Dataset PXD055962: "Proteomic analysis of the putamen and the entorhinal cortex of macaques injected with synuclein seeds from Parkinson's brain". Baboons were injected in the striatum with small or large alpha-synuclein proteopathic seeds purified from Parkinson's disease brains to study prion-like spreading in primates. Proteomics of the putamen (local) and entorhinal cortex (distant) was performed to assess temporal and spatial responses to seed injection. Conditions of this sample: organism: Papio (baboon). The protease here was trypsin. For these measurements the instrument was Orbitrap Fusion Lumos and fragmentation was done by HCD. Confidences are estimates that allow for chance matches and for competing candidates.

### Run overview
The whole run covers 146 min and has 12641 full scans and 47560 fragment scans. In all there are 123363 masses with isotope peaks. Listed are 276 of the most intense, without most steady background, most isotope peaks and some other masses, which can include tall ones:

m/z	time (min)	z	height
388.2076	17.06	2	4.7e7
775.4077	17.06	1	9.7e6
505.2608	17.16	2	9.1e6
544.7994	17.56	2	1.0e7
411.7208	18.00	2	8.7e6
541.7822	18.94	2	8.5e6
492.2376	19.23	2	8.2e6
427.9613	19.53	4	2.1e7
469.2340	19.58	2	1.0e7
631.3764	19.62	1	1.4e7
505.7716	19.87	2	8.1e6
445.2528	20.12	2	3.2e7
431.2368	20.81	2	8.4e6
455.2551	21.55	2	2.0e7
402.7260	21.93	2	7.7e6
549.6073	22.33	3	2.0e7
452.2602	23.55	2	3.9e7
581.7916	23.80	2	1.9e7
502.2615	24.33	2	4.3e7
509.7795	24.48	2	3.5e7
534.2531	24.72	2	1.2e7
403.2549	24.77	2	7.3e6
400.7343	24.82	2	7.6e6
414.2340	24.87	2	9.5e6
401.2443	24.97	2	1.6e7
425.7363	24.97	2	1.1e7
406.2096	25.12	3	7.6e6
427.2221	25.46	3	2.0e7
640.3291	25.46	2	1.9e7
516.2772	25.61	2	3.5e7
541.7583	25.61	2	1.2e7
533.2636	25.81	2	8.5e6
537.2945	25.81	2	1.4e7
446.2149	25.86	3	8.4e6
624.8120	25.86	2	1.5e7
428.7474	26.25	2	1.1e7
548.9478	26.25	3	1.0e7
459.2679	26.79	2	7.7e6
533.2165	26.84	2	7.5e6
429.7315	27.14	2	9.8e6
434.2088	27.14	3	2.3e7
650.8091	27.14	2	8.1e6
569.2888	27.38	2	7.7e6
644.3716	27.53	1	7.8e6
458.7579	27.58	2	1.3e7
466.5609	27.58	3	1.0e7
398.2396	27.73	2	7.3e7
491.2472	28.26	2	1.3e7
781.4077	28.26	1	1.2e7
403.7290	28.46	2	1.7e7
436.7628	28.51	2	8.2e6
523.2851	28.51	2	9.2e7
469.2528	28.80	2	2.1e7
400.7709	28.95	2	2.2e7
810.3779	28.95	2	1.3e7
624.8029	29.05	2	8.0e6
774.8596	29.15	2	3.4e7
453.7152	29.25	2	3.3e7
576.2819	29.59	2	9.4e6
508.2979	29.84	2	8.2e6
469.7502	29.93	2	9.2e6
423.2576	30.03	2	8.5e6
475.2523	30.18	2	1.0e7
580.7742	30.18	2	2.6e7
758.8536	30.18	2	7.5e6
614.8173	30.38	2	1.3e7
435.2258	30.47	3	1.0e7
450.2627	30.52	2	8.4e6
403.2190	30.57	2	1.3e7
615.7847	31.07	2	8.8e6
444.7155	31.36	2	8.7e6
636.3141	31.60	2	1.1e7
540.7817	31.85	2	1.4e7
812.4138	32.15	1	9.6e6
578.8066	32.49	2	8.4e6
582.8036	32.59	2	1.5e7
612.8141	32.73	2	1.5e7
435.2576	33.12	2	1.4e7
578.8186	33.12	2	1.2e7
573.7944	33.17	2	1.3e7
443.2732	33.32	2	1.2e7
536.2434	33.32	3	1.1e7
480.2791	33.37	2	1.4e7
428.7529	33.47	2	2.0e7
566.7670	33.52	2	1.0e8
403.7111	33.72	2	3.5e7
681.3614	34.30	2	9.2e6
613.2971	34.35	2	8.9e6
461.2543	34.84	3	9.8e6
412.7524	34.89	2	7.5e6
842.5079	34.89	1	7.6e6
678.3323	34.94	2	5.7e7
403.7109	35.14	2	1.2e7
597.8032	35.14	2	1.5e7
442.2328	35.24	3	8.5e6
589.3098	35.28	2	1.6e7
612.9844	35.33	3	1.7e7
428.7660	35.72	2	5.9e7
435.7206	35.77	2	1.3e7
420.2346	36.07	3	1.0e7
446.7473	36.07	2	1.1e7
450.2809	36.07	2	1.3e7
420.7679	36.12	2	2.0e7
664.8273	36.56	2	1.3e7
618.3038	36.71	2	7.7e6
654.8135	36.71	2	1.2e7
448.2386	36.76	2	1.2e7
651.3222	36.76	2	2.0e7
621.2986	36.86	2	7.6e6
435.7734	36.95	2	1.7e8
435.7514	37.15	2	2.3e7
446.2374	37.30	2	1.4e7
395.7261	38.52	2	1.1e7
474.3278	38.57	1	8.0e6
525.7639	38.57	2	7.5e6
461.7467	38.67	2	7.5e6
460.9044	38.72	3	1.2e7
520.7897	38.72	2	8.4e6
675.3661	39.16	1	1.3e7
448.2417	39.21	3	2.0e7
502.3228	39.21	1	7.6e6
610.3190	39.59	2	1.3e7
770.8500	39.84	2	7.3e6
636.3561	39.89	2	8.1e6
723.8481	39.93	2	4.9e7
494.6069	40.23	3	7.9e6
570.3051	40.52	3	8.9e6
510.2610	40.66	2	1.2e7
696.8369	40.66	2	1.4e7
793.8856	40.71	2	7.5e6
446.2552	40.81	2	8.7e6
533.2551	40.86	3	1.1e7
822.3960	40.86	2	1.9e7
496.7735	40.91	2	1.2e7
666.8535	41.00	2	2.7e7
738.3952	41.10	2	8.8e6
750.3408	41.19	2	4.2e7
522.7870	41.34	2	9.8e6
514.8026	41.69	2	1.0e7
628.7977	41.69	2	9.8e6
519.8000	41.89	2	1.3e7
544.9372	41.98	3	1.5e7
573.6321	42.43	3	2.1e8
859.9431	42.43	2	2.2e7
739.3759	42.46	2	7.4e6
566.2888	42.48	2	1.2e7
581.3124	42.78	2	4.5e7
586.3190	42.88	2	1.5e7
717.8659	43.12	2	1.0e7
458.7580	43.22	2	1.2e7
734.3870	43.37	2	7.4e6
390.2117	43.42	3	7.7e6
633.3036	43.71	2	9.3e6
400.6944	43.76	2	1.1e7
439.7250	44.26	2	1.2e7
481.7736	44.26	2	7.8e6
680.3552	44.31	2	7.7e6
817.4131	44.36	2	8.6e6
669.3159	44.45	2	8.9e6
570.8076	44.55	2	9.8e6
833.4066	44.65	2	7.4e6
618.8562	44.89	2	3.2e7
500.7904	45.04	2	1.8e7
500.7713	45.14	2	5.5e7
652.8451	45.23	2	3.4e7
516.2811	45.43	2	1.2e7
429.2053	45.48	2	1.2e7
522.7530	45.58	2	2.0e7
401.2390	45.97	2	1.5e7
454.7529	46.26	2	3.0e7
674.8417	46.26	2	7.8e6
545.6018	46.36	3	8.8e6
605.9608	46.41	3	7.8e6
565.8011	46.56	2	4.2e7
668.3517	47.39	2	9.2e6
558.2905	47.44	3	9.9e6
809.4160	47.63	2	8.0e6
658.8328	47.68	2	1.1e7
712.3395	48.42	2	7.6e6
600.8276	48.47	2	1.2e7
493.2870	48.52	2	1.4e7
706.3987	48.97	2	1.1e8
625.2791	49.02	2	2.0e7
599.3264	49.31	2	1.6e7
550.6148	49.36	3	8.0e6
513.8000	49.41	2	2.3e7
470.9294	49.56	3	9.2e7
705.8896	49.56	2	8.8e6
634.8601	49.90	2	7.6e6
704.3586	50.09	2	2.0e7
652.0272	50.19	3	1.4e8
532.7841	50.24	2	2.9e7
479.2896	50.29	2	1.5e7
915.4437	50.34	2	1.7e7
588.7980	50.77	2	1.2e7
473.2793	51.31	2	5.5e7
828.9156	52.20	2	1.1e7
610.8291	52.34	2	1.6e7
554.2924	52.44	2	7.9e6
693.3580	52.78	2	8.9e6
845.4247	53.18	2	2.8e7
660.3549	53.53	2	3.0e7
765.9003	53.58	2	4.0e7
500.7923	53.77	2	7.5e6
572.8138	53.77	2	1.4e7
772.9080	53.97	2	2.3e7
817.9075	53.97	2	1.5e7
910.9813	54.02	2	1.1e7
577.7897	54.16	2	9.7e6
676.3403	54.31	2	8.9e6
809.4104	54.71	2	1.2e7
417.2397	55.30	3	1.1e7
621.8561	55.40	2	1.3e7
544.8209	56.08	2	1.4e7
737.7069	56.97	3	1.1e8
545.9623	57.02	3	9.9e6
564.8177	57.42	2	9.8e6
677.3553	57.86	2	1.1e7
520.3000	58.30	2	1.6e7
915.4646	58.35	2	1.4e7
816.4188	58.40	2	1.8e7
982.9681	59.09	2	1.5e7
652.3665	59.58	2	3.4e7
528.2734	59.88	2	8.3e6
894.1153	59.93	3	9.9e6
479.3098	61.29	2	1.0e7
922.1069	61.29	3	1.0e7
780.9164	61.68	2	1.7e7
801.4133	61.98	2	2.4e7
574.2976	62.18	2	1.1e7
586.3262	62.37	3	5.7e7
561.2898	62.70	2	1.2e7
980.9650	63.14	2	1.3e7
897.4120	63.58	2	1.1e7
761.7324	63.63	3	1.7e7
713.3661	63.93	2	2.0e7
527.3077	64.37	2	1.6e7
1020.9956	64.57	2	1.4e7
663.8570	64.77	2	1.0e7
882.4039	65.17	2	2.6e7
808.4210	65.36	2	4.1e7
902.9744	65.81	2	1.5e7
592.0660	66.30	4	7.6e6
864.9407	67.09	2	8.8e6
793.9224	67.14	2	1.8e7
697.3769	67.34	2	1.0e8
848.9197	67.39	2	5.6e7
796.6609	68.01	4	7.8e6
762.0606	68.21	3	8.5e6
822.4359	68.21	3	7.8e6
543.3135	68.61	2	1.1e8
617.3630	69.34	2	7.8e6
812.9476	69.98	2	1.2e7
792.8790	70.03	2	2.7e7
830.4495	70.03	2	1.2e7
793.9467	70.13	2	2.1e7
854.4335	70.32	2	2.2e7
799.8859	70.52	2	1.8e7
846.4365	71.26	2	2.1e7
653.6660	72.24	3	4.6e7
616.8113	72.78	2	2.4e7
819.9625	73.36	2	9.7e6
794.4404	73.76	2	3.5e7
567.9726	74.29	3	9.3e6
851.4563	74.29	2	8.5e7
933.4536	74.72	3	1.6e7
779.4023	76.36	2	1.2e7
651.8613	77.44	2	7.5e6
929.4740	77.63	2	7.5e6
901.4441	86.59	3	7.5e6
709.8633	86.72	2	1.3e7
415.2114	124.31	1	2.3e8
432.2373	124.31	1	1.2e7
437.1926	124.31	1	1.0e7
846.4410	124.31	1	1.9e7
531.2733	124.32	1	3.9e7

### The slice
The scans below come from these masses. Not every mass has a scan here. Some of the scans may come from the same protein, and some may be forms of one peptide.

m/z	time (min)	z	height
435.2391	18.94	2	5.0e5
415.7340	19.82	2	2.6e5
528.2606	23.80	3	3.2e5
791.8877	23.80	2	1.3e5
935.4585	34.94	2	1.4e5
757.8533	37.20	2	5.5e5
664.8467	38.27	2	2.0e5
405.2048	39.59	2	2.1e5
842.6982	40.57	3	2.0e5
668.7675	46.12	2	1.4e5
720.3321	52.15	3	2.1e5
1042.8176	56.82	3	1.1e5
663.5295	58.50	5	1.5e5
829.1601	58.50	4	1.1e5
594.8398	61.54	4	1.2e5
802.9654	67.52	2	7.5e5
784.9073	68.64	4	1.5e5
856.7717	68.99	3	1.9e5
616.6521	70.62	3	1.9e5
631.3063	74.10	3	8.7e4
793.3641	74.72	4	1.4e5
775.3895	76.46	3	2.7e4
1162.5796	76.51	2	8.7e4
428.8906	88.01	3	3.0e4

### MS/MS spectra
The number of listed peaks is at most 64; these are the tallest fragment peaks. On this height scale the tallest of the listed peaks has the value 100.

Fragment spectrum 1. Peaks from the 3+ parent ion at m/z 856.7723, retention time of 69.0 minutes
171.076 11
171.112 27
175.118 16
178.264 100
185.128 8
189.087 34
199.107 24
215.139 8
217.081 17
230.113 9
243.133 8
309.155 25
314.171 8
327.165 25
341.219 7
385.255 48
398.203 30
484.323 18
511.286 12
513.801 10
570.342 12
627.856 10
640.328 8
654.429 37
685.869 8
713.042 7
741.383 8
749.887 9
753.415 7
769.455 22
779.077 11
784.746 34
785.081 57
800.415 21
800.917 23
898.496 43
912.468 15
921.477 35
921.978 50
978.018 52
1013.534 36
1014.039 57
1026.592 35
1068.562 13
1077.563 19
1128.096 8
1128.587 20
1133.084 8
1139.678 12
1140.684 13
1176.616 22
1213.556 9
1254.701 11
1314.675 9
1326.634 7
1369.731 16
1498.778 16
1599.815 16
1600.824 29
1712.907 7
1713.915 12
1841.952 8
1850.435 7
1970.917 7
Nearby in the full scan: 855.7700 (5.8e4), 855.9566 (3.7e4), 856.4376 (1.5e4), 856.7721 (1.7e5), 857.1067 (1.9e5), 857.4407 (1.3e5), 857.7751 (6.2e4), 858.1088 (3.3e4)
Fragment ions: int(GI) at 171.112, y_1 at 175.118, int(AL) at 185.128, a_2 at 189.087, int(PT) at 199.107, int(LT) at 215.139, b_2 at 217.081, int(TQ) at 230.113, int(LE) at 243.133, int(PTQ-H2O) at 309.155, int(ALE) at 314.171, int(PTQ) at 327.165, y_3 at 385.255, int(PTQA) at 398.203, y_4 at 484.323, int(PTQAL) at 511.286, y_9++ at 513.801, y_10++ at 570.342, y_11++ at 627.856, int(PTQALE) at 640.328, y_6 at 654.429, y_13-NH3++ at 741.383, y_13++ at 749.887, y_7 at 769.455, y_21+++ at 784.746, y_21+++ M+1 at 785.081, y_14++ at 800.415, y_14++ M+1 at 800.917, y_8 at 898.496, y_16-H2O++ at 912.468, y_16++ at 921.477, y_16++ M+1 at 921.978, y_17++ at 978.018, y_18++ at 1013.534, y_18++ M+1 at 1014.039, y_9 at 1026.592, y_19-H2O++ at 1068.562, y_19++ at 1077.563, y_20++ at 1128.096, y_10 at 1139.678, y_10 M+1 at 1140.684, y_21++ at 1176.616, y_11 at 1254.701, y_12 at 1369.731, y_13 at 1498.778, y_14 at 1599.815, y_14 M+1 at 1600.824, y_15 at 1712.907, y_15 M+1 at 1713.915, y_16 at 1841.952
Candidate peptides: {"SEPTQALELTEDDIKEDGIVPLR": "high, 99%"}
Source protein: Thioredoxin-like protein 1 (TXNL1, A0A8I5N687, Papio anubis)

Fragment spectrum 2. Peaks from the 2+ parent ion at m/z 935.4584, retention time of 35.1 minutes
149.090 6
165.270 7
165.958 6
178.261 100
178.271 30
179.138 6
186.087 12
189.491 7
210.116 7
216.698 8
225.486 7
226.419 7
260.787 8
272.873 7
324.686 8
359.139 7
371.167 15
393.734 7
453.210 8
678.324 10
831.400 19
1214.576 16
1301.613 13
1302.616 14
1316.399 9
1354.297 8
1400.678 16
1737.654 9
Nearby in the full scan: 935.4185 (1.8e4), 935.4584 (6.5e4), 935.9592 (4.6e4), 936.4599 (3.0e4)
Fragment ions: b_2 at 186.087, b_4 at 371.167, b_5-NH3 at 453.210, y_7 at 831.400, y_11 at 1214.576, y_12 at 1301.613, y_12 M+1 at 1302.616, y_13 at 1400.678
Candidate peptides: {"NAGQVVSPQSAPAC(cam)VE(me)NK": "very low, 35%", "another sequence or form": "medium, 65%"}
Source protein: Anion exchange protein (SLC4A10, A0A2I3MM53, Papio anubis), if the peptide is right

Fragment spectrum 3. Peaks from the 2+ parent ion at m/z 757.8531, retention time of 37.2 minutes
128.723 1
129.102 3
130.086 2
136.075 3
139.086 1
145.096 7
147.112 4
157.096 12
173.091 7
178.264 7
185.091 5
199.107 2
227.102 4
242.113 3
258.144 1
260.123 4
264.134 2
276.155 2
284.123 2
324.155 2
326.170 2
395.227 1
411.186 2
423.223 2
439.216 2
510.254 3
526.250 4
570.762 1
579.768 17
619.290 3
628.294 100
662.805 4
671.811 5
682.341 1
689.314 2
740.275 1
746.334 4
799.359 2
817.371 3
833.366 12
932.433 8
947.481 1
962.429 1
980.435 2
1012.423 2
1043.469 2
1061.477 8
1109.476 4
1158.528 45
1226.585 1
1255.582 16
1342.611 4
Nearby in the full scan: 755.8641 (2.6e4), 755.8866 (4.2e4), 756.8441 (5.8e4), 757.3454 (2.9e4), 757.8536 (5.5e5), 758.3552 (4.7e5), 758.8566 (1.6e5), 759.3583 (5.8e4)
Fragment ions: y_1-H2O at 129.102, y_1-NH3 at 130.086, imm Y at 136.075, a_2 at 145.096, y_1 at 147.112, int(SP-CO) at 157.096, b_2 at 173.091, int(SP) at 185.091, int(PE-CO) at 199.107, int(PE) at 227.102, b_3-H2O at 242.113, y_2-H2O at 258.144, b_3 at 260.123, y_2 at 276.155, int(PPE) at 324.155, int(PEV) at 326.170, int(SPPE) at 411.186, int(PPEV) at 423.223, y_3 at 439.216, int(PPEVS) at 510.254, y_4 at 526.250, y_10-H2O++ at 570.762, y_10++ at 579.768, y_11-H2O++ at 619.290, y_11++ at 628.294, y_12-H2O++ at 662.805, y_12++ at 671.811, b_7 at 682.341, y_5 at 689.314, y_6 at 746.334, y_7 at 833.366, y_8 at 932.433, y_9-H2O at 1043.469, y_9 at 1061.477, y_10 at 1158.528, y_11 at 1255.582, y_12 at 1342.611
Candidate peptides: {"TASPPEVSGYSYEK": "high, 99%"}
Source protein: Microtubule associated protein 1B (MAP1B, A0A096NBM8, Papio anubis)

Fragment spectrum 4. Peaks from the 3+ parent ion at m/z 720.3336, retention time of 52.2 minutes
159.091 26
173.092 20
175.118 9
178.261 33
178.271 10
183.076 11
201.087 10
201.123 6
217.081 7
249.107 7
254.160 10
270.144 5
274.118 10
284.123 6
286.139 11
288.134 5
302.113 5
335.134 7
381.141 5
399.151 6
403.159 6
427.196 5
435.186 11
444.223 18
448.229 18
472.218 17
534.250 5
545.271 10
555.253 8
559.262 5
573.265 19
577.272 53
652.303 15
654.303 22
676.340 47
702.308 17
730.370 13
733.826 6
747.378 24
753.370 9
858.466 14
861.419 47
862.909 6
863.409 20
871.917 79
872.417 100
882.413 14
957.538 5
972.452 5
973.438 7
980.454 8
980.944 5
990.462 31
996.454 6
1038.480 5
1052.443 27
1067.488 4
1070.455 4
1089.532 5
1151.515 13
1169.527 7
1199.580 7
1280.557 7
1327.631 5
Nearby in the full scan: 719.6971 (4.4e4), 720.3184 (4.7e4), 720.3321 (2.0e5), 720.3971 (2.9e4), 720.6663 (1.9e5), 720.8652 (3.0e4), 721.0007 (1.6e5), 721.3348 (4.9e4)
Fragment ions: imm W at 159.091, a_2 at 173.092, y_1 at 175.118, b_2-H2O at 183.076, b_2 at 201.087, int(TD) at 217.081, int(PR) at 254.160, int(SW) at 274.118, b_3-H2O at 284.123, b_4-H2O at 399.151, int(ESW) at 403.159, y_3 at 448.229, y_9++ at 545.271, y_4-H2O at 559.262, y_4 at 577.272, b_6-H2O at 652.303, int(PRPC(cam)E(me)) at 654.303, y_5 at 676.340, y_6 at 747.378, int(PRPC(cam)E(me)V) at 753.370, y_7 at 861.419, y_14-H2O++ at 862.909, y_14-NH3++ at 863.409, y_14++ at 871.917, y_14++ M+1 at 872.417, y_8-H2O at 972.452, y_8-NH3 at 973.438, y_8 at 990.462, b_9-H2O at 1052.443, b_9 at 1070.455, y_9 at 1089.532, b_10-H2O at 1151.515, b_10 at 1169.527, b_11-H2O at 1280.557
Candidate peptides: {"EATDPRPC(cam)E(me)VENAVESWR": "medium, 80%", "EATDPR(me)PC(cam)EVENAVESWR": "very low, 10%"}
The site of the modification is ambiguous.
Source protein: F-actin-capping protein subunit alpha-2 (CAPZA2, A0M8R8, Papio anubis)

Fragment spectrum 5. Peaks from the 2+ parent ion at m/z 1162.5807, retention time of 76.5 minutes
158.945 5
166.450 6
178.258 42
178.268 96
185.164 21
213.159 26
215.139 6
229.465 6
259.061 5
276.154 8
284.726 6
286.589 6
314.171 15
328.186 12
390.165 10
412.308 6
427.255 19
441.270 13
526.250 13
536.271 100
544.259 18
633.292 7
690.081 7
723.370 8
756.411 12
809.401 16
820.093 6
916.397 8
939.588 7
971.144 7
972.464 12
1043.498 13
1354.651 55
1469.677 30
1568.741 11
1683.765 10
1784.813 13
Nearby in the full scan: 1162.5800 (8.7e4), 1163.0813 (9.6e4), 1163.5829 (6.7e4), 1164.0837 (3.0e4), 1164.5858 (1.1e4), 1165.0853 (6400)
Fragment ions: a_2 at 185.164, b_2 at 213.159, int(LT) at 215.139, y_2 at 276.154, int(VVD) at 314.171, int(VDL) at 328.186, int(PYE) at 390.165, b_4 at 427.255, y_4 at 536.271, b_7 at 756.411, y_7 at 809.401, y_8 at 972.464, y_9 at 1043.498, y_12 at 1354.651, y_13 at 1469.677, y_14 at 1568.741, y_15 at 1683.765, y_16 at 1784.813
Candidate peptides: {"LVVDLTDVDPDVAYSSVPYEK": "high, 98%"}
Source protein: Leukotriene A(4) hydrolase (LTA4H, A0A8I5NWJ3, Papio anubis)

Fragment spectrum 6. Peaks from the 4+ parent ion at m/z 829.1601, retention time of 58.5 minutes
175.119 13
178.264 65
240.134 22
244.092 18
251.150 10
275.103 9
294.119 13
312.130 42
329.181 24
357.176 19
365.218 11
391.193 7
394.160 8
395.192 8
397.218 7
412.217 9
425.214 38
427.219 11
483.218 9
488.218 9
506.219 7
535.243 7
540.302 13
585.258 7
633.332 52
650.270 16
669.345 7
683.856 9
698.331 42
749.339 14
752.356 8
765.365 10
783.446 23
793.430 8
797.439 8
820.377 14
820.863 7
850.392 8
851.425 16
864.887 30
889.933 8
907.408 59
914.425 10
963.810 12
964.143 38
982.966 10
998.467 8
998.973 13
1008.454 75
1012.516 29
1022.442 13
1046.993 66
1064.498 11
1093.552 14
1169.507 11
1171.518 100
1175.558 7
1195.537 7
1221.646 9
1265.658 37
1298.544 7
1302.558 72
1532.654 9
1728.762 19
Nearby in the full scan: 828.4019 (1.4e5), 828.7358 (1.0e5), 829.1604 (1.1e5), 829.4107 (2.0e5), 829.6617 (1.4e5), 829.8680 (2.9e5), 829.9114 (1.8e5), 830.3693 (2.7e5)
Fragment ions: y_1 at 175.119, b_3-H2O at 294.119, b_3 at 312.130, int(PPAV) at 365.218, y_3 at 391.193, a_4 at 397.218, b_4 at 425.214, int(PTEV) at 427.219, y_4 at 506.219, int(PTEVI) at 540.302, y_10++ at 585.258, int(PTEVIE) at 669.345, y_19+++ at 698.331, y_6 at 749.339, b_7 at 752.356, b_15++ at 793.430, y_7 at 820.377, b_8 at 851.425, y_15++ at 864.887, y_16++ at 914.425, y_26+++ at 963.810, y_26+++ M+1 at 964.143, y_18++ at 998.467, y_18++ M+1 at 998.973, y_9 at 1022.442, y_19++ at 1046.993, b_10 at 1093.552, y_10 at 1169.507, y_21++ at 1175.558, b_11 at 1221.646, y_11 at 1298.544, y_13 at 1532.654, y_15 at 1728.762
Candidate peptides: {"SSHLPTEVIEKPPAVPVSFEFSDAKDDSER": "high, 98%"}
Source protein: Microtubule associated protein 1B (MAP1B, A0A096NBM8, Papio anubis)

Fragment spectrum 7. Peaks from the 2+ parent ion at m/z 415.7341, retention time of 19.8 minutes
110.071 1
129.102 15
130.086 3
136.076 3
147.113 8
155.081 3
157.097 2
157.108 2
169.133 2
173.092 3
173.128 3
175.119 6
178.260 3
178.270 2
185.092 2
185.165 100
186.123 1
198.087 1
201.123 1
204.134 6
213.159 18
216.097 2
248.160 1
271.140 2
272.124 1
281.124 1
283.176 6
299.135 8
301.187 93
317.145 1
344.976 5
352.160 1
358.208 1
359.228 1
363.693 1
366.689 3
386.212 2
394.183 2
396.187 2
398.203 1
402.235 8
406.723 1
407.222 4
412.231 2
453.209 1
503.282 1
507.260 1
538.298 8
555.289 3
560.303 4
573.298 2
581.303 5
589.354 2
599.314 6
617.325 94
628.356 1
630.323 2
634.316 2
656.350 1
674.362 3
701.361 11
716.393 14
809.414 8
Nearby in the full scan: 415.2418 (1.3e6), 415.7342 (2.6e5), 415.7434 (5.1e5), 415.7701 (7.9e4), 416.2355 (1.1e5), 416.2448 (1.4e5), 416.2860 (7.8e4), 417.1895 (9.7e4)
Fragment ions: none made
Candidate peptides: no confident match
Seems to contain ions of: LVGGTTPGK (2+), giving y_1 at 147.113, y_2 at 204.134, b_2 at 213.159, y_3 at 301.187, y_4 at 402.235, y_5 at 503.282, y_6 at 560.303, y_7 at 617.325, y_8 at 716.393

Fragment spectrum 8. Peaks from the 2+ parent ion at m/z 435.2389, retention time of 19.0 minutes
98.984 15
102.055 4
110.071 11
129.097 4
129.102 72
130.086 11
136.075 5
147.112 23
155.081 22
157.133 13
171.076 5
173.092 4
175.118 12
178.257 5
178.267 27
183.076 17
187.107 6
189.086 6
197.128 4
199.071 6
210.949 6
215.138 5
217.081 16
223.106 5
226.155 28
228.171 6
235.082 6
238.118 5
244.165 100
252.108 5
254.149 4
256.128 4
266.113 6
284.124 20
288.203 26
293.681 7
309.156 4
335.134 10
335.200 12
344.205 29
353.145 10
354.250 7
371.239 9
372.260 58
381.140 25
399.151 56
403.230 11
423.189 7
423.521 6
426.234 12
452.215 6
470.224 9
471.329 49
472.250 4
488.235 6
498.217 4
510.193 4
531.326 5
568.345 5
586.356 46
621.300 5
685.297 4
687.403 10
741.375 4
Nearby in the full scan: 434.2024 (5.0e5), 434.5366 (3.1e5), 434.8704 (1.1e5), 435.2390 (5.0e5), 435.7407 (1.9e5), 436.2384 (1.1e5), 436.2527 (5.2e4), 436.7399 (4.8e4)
Fragment ions: y_1-H2O at 129.102, y_1-NH3 at 130.086, y_1 at 147.112, a_2 at 155.081, int(AT) at 173.092, b_2 at 183.076, int(TD-CO) at 189.086, int(TD-H2O) at 199.071, int(TD) at 217.081, y_2-H2O at 226.155, int(VK) at 228.171, y_2 at 244.165, a_3 at 256.128, b_3-H2O at 266.113, b_3 at 284.124, y_5++ at 293.681, y_6-H2O++ at 335.200, y_6++ at 344.205, y_3-H2O at 354.250, y_3 at 372.260, b_4-H2O at 381.140, b_4 at 399.151, parent-H2O++ at 426.234, a_5 at 470.224, y_4 at 471.329, b_5 at 498.217, y_5-H2O at 568.345, y_5 at 586.356, y_6 at 687.403
Candidate peptides: {"(pyro)-QATDVKPK": "high, 99%"}
Source protein: Microtubule associated protein 1B (MAP1B, A0A096NBM8, Papio anubis)

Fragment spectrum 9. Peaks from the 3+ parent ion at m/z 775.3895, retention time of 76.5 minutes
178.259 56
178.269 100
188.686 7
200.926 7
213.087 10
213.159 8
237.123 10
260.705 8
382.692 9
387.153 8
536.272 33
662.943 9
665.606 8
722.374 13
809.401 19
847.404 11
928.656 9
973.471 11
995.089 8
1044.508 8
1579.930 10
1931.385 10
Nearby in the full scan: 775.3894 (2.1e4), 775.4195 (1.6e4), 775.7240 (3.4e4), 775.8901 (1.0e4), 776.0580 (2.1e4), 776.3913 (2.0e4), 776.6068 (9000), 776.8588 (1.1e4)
The same neutral mass as scan 5, in a different charge state and at about the same time. Shared peaks include scan 5's b_2, y_4 and y_7.
Fragment ions: b_2 at 213.159, y_4 at 536.272, y_6 at 722.374, y_7 at 809.401
Candidate peptides: {"LVVDLTDVDPDVAYSSVPYEK": "low, 60%", "another sequence or form": "low, 40%"}
Source protein: Leukotriene A(4) hydrolase (LTA4H, A0A8I5NWJ3, Papio anubis), if the peptide is right

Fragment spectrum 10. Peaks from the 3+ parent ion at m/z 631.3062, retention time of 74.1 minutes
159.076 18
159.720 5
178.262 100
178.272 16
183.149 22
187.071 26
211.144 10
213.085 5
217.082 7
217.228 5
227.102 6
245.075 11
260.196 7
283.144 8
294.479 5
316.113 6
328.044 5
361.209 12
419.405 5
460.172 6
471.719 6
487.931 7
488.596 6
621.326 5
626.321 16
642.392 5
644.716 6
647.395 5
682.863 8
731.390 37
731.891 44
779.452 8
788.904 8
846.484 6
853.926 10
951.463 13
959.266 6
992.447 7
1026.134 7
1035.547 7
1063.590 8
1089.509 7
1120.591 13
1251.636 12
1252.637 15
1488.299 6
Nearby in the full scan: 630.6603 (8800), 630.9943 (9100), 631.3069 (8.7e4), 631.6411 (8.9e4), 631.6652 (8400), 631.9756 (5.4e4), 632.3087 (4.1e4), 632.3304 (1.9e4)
Fragment ions: a_2 at 159.076, b_2 at 187.071, y_2 at 260.196, b_3 at 316.113, y_10++ at 626.321, y_11++ at 682.863, y_12++ at 731.390, y_12++ M+1 at 731.891, y_6 at 779.452, y_13++ at 788.904, y_9 at 1120.591, y_10 at 1251.636, y_10 M+1 at 1252.637
Candidate peptides: {"ADEDPIMGFHQMFLLK": "high, 99%"}
Source protein: Nuclear transport factor 2 (A0A8I5R8F3, Papio anubis)

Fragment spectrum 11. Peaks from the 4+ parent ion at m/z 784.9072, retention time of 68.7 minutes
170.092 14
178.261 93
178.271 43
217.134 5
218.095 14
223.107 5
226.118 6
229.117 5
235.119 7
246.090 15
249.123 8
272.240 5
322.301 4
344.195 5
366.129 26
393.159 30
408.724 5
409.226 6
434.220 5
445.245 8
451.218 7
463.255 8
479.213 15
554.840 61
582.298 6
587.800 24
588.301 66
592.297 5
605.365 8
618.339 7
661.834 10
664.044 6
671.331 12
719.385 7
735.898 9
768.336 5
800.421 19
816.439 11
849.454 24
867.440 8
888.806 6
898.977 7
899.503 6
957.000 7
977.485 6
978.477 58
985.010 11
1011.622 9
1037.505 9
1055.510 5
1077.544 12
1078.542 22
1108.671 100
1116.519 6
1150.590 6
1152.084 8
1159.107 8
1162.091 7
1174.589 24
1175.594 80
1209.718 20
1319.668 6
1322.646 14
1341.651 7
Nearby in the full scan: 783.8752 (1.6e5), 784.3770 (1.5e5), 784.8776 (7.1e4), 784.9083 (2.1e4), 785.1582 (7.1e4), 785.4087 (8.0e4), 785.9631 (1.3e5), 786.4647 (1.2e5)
Fragment ions: y_8++ at 408.724, y_4 at 434.220, y_6 at 618.339, y_7 at 719.385, y_8 at 816.439, y_16++ at 849.454, y_17++ at 898.977, y_19++ at 985.010, b_10-H2O at 1037.505, b_10 at 1055.510, b_11-H2O at 1150.590, b_22-H2O++ at 1152.084, b_13-H2O at 1322.646
Candidate peptides: {"EGTSVPHIYAIGDVVEGRPELTPTAIMAGR": "fairly high, 90%"}
Source protein: thioredoxin-disulfide reductase (NADPH) (TXNRD2, A0A096N6U2, Papio anubis)

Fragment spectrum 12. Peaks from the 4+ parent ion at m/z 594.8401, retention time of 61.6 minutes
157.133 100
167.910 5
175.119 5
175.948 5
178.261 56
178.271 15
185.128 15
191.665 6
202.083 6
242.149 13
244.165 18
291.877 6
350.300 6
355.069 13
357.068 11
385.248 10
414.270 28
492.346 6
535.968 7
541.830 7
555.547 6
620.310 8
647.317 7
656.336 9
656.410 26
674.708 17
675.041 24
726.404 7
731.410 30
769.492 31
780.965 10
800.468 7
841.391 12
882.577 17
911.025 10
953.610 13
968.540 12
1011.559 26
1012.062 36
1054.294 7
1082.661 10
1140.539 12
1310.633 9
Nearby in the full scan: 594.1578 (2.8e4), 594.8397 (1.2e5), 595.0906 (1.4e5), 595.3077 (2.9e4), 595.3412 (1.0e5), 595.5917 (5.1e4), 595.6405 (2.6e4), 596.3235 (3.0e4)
Fragment ions: a_2 at 157.133, b_2 at 185.128, int(SN) at 202.083, b_3 at 242.149, y_7++ at 385.248, y_4 at 414.270, y_10++ at 541.830, y_6 at 656.410, y_18+++ at 674.708, y_18+++ M+1 at 675.041, y_20+++ at 731.410, y_7 at 769.492, y_8 at 882.577, y_16++ at 911.025, y_9 at 953.610, y_18++ at 1011.559, y_18++ M+1 at 1012.062, y_10 at 1082.661
Candidate peptides: {"AIGISNFNHLQVEAILNKPGLK": "fairly high, 90%"}
Source protein: aldose reductase (A0A096N0G7, Papio anubis)

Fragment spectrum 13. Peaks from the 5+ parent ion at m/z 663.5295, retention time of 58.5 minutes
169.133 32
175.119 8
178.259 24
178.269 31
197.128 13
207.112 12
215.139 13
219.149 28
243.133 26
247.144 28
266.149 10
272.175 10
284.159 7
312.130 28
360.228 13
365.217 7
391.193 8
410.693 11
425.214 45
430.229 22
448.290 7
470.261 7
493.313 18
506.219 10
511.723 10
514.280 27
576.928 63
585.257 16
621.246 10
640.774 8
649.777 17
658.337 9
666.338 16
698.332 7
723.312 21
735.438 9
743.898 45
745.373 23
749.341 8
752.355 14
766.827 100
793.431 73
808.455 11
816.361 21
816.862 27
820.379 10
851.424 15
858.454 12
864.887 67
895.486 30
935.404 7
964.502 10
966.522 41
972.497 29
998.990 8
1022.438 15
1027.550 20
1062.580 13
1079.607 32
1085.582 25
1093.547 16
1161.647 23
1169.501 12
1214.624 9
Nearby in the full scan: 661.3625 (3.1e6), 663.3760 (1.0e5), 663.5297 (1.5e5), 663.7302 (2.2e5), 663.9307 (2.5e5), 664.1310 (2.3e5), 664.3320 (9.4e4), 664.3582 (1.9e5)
The same neutral mass as scan 6, in a different charge state and at about the same time. Recurring here: scan 6's y_4, y_6, y_7, y_9, y_10, y_10++, y_15++ and y_19+++.
Fragment ions: int(VP-CO) at 169.133, y_1 at 175.119, int(VP) at 197.128, int(PPA) at 266.149, int(PVS) at 284.159, b_3 at 312.130, int(PPAV) at 365.217, y_3 at 391.193, y_7++ at 410.693, b_4 at 425.214, y_4 at 506.219, y_9++ at 511.723, y_15+++ at 576.928, y_10++ at 585.257, y_5 at 621.246, y_11-H2O++ at 640.774, y_11++ at 649.777, y_19+++ at 698.332, y_12++ at 723.312, b_14++ at 743.898, y_6 at 749.341, b_7 at 752.355, y_13++ at 766.827, b_15++ at 793.431, y_14++ at 816.361, y_14++ M+1 at 816.862, y_7 at 820.379, b_8 at 851.424, y_15++ at 864.887, y_8 at 935.404, b_9 at 964.502, y_9 at 1022.438, b_10 at 1093.547, y_10 at 1169.501
Candidate peptides: {"SSHLPTEVIEKPPAVPVSFEFSDAKDDSER": "high, 99%"}
Source protein: Microtubule associated protein 1B (MAP1B, A0A096NBM8, Papio anubis)
Probable second peptide in the scan: IEINLSDIPEGK (2+), giving b_2 at 243.133, y_4 at 430.229, b_4 at 470.261, y_6 at 658.337, y_7 at 745.373, y_8 at 858.454, y_9 at 972.497, y_10 at 1085.582, y_11 at 1214.624

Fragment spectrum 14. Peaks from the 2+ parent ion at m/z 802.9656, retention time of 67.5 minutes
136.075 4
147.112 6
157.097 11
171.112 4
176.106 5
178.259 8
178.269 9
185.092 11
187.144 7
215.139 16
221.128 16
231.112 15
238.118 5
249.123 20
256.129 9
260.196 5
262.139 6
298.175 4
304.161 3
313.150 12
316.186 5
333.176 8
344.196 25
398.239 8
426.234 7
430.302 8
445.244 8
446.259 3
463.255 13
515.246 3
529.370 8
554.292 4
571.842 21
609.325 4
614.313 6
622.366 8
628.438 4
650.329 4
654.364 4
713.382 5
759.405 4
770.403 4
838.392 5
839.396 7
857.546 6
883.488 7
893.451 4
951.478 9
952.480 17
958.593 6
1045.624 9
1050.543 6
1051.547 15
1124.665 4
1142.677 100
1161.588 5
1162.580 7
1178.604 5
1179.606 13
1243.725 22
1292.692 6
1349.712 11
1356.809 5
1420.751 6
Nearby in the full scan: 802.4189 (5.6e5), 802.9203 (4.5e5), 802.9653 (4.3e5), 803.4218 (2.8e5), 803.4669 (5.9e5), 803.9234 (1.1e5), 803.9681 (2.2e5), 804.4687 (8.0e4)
Fragment ions: y_1 at 147.112, int(VG) at 157.097, int(GI) at 171.112, int(TI-CO) at 187.144, int(TI) at 215.139, a_2 at 221.128, b_2-H2O at 231.112, b_2 at 249.123, y_2 at 260.196, int(TIT-H2O) at 298.175, int(TIT) at 316.186, b_3-H2O at 344.196, y_4 at 430.302, b_4-H2O at 445.244, b_4 at 463.255, int(PSTTQ) at 515.246, y_5 at 529.370, y_11++ at 571.842, int(PSTTQV) at 614.313, y_12++ at 622.366, y_6 at 628.438, y_8 at 857.546, y_9 at 958.593, y_10 at 1045.624, y_11-H2O at 1124.665, y_11 at 1142.677, y_12 at 1243.725, y_13 at 1356.809
Candidate peptides: {"FTITPSTTQVVGILK": "high, 99%"}
Source protein: F-actin-capping protein subunit alpha-2 (CAPZA2, A0M8R8, Papio anubis)
Probable second peptide in the scan: SPAGLQVLNDYLADK (2+), giving b_2 at 185.092, b_3 at 256.129, y_2 at 262.139, b_4 at 313.150, y_3 at 333.176, b_5 at 426.234, y_4 at 446.259, b_6 at 554.292, y_5 at 609.325, y_7 at 838.392, y_8 at 951.478, y_9 at 1050.543, y_10 at 1178.604

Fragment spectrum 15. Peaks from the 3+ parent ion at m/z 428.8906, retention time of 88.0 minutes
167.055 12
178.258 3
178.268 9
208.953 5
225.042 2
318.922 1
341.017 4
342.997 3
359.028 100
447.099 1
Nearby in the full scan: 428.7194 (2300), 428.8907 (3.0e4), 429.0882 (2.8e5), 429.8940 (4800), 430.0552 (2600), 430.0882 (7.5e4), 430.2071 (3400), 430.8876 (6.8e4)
Fragment ions: none made
Candidate peptides: none found

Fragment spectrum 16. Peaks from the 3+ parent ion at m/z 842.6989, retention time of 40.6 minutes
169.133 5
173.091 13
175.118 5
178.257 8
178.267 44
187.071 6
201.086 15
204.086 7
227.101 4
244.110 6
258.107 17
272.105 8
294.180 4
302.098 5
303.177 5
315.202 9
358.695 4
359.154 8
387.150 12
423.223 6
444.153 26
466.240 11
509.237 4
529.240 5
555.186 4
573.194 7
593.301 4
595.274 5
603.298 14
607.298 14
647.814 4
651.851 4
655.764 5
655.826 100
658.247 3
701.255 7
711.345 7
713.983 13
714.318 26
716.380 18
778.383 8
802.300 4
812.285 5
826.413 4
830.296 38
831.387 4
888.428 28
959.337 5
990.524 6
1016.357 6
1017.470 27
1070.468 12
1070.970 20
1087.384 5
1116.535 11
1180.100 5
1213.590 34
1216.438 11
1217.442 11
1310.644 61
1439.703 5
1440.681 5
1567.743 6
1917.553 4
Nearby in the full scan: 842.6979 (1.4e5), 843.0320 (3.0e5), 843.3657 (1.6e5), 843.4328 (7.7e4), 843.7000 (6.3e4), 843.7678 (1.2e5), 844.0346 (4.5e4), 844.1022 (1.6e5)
Fragment ions: none made
Candidate peptides: not identified

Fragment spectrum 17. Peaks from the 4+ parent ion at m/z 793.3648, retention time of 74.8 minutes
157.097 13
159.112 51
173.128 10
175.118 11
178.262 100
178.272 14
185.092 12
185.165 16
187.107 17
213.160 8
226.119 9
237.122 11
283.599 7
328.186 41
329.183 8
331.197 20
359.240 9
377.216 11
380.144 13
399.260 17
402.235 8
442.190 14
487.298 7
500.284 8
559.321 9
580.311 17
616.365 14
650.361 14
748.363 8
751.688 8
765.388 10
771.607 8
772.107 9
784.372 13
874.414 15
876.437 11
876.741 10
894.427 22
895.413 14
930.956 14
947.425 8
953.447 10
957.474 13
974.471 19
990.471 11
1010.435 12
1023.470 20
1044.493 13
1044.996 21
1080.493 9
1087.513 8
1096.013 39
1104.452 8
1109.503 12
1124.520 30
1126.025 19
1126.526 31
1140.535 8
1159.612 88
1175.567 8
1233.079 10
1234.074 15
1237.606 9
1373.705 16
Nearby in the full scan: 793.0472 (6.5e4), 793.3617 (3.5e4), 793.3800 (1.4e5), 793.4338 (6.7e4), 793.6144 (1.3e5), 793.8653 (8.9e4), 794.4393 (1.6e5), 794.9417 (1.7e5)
Fragment ions: a_2 at 157.097, b_2 at 185.092, y_3 at 331.197, y_7++ at 377.216, y_4 at 402.235, b_4 at 442.190, y_9++ at 500.284, y_6 at 616.365, y_26++++ at 771.607, y_22+++ at 876.741, b_24+++ at 947.425, y_24+++ at 953.447, y_17++ at 957.474, y_18++ at 1044.493, y_18++ M+1 at 1044.996, y_19++ at 1126.025, y_19++ M+1 at 1126.526, y_20++ at 1175.567, y_21++ at 1233.079
Candidate peptides: {"SPQETYDVYC(pam)YVDHLDGDVFHLTAPSK": "fairly high, 90%"}
Source protein: Versican core protein (VCAN, A0A2I3M813, Papio anubis)

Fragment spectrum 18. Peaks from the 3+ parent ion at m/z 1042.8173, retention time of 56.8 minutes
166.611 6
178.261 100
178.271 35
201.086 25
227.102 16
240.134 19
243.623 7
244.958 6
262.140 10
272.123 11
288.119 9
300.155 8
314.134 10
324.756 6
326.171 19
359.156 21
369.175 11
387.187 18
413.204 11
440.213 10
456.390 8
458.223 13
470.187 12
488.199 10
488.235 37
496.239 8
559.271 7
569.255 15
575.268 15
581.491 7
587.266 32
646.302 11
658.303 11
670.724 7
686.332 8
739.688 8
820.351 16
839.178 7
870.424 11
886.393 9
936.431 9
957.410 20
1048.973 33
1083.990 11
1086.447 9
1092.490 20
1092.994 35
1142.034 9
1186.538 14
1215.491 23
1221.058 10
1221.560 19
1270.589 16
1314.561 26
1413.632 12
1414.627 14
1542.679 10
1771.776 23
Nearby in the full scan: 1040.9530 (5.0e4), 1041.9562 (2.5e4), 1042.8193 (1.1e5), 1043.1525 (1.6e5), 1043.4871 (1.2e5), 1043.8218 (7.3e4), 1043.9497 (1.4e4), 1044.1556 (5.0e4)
Fragment ions: int(AE) at 201.086, int(PE) at 227.102, b_3-H2O at 240.134, y_2 at 262.140, int(AEA) at 272.123, int(SAE) at 288.119, int(AEV) at 300.155, int(SPE) at 314.134, int(PEV) at 326.171, int(TQE) at 359.156, b_4-H2O at 369.175, b_4 at 387.187, int(VSPE) at 413.204, b_5-H2O at 440.213, b_5 at 458.223, y_4 at 488.235, a_6 at 559.271, b_6-H2O at 569.255, y_5 at 575.268, b_6 at 587.266, y_6 at 646.302, b_7 at 686.332, y_7 at 820.351, y_15++ at 886.393, y_8 at 957.410, y_18++ at 1048.973, y_9 at 1086.447, y_19++ at 1092.490, y_19++ M+1 at 1092.994, y_20++ at 1142.034, y_10 at 1215.491, y_22++ at 1221.058, y_22++ M+1 at 1221.560, y_23++ at 1270.589, y_11 at 1314.561, y_12 at 1413.632, y_12 M+1 at 1414.627, y_13 at 1542.679, y_15 at 1771.776
Candidate peptides: {"VSAEAEVASVSPEVTQEVVEEHC(pam)ASPEDK": "fairly high, 90%"}
Source protein: Microtubule associated protein 1B (MAP1B, A0A096NBM8, Papio anubis)

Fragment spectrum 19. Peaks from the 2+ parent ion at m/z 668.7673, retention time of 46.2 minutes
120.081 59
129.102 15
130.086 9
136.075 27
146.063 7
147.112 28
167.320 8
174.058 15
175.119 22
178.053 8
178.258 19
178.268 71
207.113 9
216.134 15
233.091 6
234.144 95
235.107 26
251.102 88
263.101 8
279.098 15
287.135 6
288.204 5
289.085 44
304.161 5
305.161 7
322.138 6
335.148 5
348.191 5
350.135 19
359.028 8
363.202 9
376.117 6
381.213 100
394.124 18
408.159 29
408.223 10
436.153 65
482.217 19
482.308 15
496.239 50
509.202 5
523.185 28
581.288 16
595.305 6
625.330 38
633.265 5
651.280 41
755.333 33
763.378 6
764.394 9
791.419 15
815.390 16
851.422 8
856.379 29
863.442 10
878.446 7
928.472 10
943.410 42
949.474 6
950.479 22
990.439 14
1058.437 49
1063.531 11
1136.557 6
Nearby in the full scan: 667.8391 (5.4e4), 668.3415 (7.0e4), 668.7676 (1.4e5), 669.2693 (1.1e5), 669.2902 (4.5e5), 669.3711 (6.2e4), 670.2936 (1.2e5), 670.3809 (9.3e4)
Fragment ions: imm F at 120.081, imm Y at 136.075, y_1 at 175.119, a_2 at 251.102, b_2 at 279.098, y_2 at 335.148, b_3-H2O at 376.117, b_3 at 394.124, y_3 at 482.217, y_4 at 581.288, y_5 at 755.333, y_6 at 856.379, y_7 at 943.410, y_8 at 1058.437
Candidate peptides: {"DYDSTC(pam)VFC(cam)R": "fairly high, 90%"}
Source protein: Adenosine 5'-monophosphoramidase HINT3 (HINT3, A0A096NY25, Papio anubis)

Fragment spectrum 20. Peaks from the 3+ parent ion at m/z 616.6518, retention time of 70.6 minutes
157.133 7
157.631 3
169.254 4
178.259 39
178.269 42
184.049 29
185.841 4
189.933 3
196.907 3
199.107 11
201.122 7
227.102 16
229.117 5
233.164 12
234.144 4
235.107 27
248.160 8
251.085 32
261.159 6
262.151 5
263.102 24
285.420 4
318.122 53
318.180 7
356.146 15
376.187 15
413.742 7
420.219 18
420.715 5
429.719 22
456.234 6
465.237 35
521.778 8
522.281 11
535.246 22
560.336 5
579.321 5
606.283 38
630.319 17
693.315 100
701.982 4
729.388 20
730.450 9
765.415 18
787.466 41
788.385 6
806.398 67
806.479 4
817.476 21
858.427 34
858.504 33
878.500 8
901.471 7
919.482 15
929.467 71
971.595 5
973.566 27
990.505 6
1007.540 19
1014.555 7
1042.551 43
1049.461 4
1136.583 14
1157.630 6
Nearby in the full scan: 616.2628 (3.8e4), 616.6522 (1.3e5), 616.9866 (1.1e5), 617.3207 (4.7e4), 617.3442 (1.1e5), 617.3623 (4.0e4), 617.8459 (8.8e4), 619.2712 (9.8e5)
Fragment ions: int(VT) at 201.122, int(VE) at 229.117, y_2 at 262.151, y_4 at 420.219, b_8-H2O++ at 420.715, b_8++ at 429.719, b_9-H2O++ at 456.234, b_9++ at 465.237, b_10++ at 521.778, y_5 at 535.246, y_6 at 606.283, b_6 at 630.319, y_7 at 693.315, b_7 at 729.388, y_8-H2O at 788.385, y_8 at 806.398, b_8 at 858.427, y_9-H2O at 901.471, y_9 at 919.482, b_9 at 929.467, a_10 at 1014.555, b_10 at 1042.551
Candidate peptides: {"DRVTSAVEALLSADSASR": "high, 99%"}
Source protein: Ubiquitin carboxyl-terminal hydrolase (USP5, A0A096NXI9, Papio anubis)

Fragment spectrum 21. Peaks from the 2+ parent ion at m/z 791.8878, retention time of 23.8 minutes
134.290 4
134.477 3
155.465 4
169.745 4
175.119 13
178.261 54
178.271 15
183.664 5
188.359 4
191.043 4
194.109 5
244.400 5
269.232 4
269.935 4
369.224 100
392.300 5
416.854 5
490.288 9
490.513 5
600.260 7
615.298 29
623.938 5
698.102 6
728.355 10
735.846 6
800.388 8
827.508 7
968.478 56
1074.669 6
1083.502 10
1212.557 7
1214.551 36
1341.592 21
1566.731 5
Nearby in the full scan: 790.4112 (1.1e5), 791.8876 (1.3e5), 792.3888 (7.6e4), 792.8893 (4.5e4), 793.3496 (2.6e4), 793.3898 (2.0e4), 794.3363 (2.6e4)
Fragment ions: y_1 at 175.119, y_3 at 369.224, b_5 at 615.298, y_8 at 800.388, y_10 at 968.478, y_11 at 1083.502, y_12 at 1212.557, b_12 at 1214.551, y_13 at 1341.592
Candidate peptides: {"LKEEDPATGTGDPPR": "high, 99%"}
Source protein: Ubiquitin carboxyl-terminal hydrolase (USP5, A0A096NXI9, Papio anubis)

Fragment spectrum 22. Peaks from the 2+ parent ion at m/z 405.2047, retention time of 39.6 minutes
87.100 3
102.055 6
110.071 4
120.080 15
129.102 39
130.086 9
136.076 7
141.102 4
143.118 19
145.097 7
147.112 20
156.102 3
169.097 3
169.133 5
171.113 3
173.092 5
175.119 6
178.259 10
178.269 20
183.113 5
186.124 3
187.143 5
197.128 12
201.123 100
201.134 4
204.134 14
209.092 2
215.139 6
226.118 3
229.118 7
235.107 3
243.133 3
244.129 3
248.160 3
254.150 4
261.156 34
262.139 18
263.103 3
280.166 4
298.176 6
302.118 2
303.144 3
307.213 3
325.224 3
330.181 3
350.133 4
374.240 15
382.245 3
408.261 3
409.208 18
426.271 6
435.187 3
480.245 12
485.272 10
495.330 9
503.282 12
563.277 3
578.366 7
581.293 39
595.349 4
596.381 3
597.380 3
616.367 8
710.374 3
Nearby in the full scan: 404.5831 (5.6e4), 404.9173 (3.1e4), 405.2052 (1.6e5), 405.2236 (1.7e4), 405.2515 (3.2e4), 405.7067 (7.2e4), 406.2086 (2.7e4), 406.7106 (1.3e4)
Fragment ions: imm F at 120.080, y_1-H2O at 129.102, y_1-NH3 at 130.086, y_1 at 147.112, a_2 at 201.123, b_2 at 229.118, y_2-H2O at 244.129, y_2 at 262.139, y_3 at 409.208, int(TAFD) at 435.187, y_4 at 480.245, y_5-H2O at 563.277, y_5 at 581.293
Candidate peptides: {"DLTAFDK": "high, 98%"}
Source protein: Leukotriene A(4) hydrolase (LTA4H, A0A8I5NWJ3, Papio anubis)
Probable second peptide in the scan: GIKPVTLELGGK (3+), giving b_2 at 171.113, y_2 at 204.134, y_3 at 261.156, y_4 at 374.240, b_5 at 495.330, y_5 at 503.282, y_6 at 616.367

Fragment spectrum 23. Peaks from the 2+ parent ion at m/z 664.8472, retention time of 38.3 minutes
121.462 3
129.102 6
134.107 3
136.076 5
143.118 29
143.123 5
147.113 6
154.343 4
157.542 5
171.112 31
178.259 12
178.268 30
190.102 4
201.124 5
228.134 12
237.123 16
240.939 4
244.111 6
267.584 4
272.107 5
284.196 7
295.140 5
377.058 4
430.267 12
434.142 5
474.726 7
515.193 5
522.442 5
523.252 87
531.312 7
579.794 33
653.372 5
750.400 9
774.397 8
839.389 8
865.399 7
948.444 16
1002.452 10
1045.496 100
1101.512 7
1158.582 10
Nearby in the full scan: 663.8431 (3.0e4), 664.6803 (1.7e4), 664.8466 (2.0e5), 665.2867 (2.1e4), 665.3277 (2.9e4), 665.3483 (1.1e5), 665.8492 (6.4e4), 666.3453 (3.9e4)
Fragment ions: y_1-H2O at 129.102, a_2 at 143.118, y_1 at 147.113, b_2 at 171.112, int(PC(pam)-CO) at 244.111, int(PC(pam)) at 272.107, b_3 at 284.196, y_4 at 430.267, y_8++ at 474.726, int(PC(pam)QD) at 515.193, y_9++ at 523.252, y_5 at 531.312, y_10++ at 579.794, y_7 at 774.397, y_8 at 948.444, y_9 at 1045.496, y_10 at 1158.582
Candidate peptides: {"AVLPC(pam)QDTPSVK": "fairly high, 90%"}
Source protein: Leukotriene A(4) hydrolase (LTA4H, A0A8I5NWJ3, Papio anubis)

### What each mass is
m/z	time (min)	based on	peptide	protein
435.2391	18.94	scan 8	(pyro)-QATDVKPK	MAP1B
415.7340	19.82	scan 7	unlabelled	-
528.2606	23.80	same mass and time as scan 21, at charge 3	LKEEDPATGTGDPPR	USP5
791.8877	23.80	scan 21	LKEEDPATGTGDPPR	USP5
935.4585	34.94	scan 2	NAGQVVSPQSAPAC(cam)VE(me)NK (only a guess)	SLC4A10, if the peptide is right
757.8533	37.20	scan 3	TASPPEVSGYSYEK	MAP1B
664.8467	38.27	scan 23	AVLPC(pam)QDTPSVK	LTA4H
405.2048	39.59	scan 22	DLTAFDK	LTA4H
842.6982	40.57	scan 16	unlabelled	-
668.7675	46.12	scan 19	DYDSTC(pam)VFC(cam)R	HINT3
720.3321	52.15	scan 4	EATDPRPC(cam)E(me)VENAVESWR (site uncertain)	CAPZA2
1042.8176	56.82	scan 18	VSAEAEVASVSPEVTQEVVEEHC(pam)ASPEDK	MAP1B
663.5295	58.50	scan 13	SSHLPTEVIEKPPAVPVSFEFSDAKDDSER	MAP1B
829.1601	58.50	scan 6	SSHLPTEVIEKPPAVPVSFEFSDAKDDSER	MAP1B
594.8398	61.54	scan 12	AIGISNFNHLQVEAILNKPGLK	aldose reductase (A0A096N0G7)
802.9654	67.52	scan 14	FTITPSTTQVVGILK	CAPZA2
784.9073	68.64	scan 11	EGTSVPHIYAIGDVVEGRPELTPTAIMAGR	TXNRD2
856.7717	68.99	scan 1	SEPTQALELTEDDIKEDGIVPLR	TXNL1
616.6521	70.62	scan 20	DRVTSAVEALLSADSASR	USP5
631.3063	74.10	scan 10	ADEDPIMGFHQMFLLK	Nuclear transport factor 2 (A0A8I5R8F3)
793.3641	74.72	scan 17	SPQETYDVYC(pam)YVDHLDGDVFHLTAPSK	VCAN
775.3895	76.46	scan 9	LVVDLTDVDPDVAYSSVPYEK (uncertain)	LTA4H, if the peptide is right
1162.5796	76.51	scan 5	LVVDLTDVDPDVAYSSVPYEK	LTA4H
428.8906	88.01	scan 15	unlabelled	-

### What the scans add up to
- Scans 3, 6, 8, 13 and 18: 4 peptides of Microtubule associated protein 1B (MAP1B, A0A096NBM8, Papio anubis). These scans cover residues 740-747, 1404-1432, 1461-1490 and 2079-2092 of its 2584 residues.
- Scans 4 and 14: 2 peptides of F-actin-capping protein subunit alpha-2 (CAPZA2, A0M8R8, Papio anubis). These scans cover residues 104-121 and 179-193 of its 286 residues.
- Scans 5, 22 and 23: 3 peptides of Leukotriene A(4) hydrolase (LTA4H, A0A8I5NWJ3, Papio anubis). These scans cover residues 143-154, 366-386 and 574-580 of its 611 residues. Scan 9 may belong here too.
- Scans 20 and 21: 2 peptides of Ubiquitin carboxyl-terminal hydrolase (USP5, A0A096NXI9, Papio anubis). These scans cover residues 79-93 and 145-162 of its 858 residues.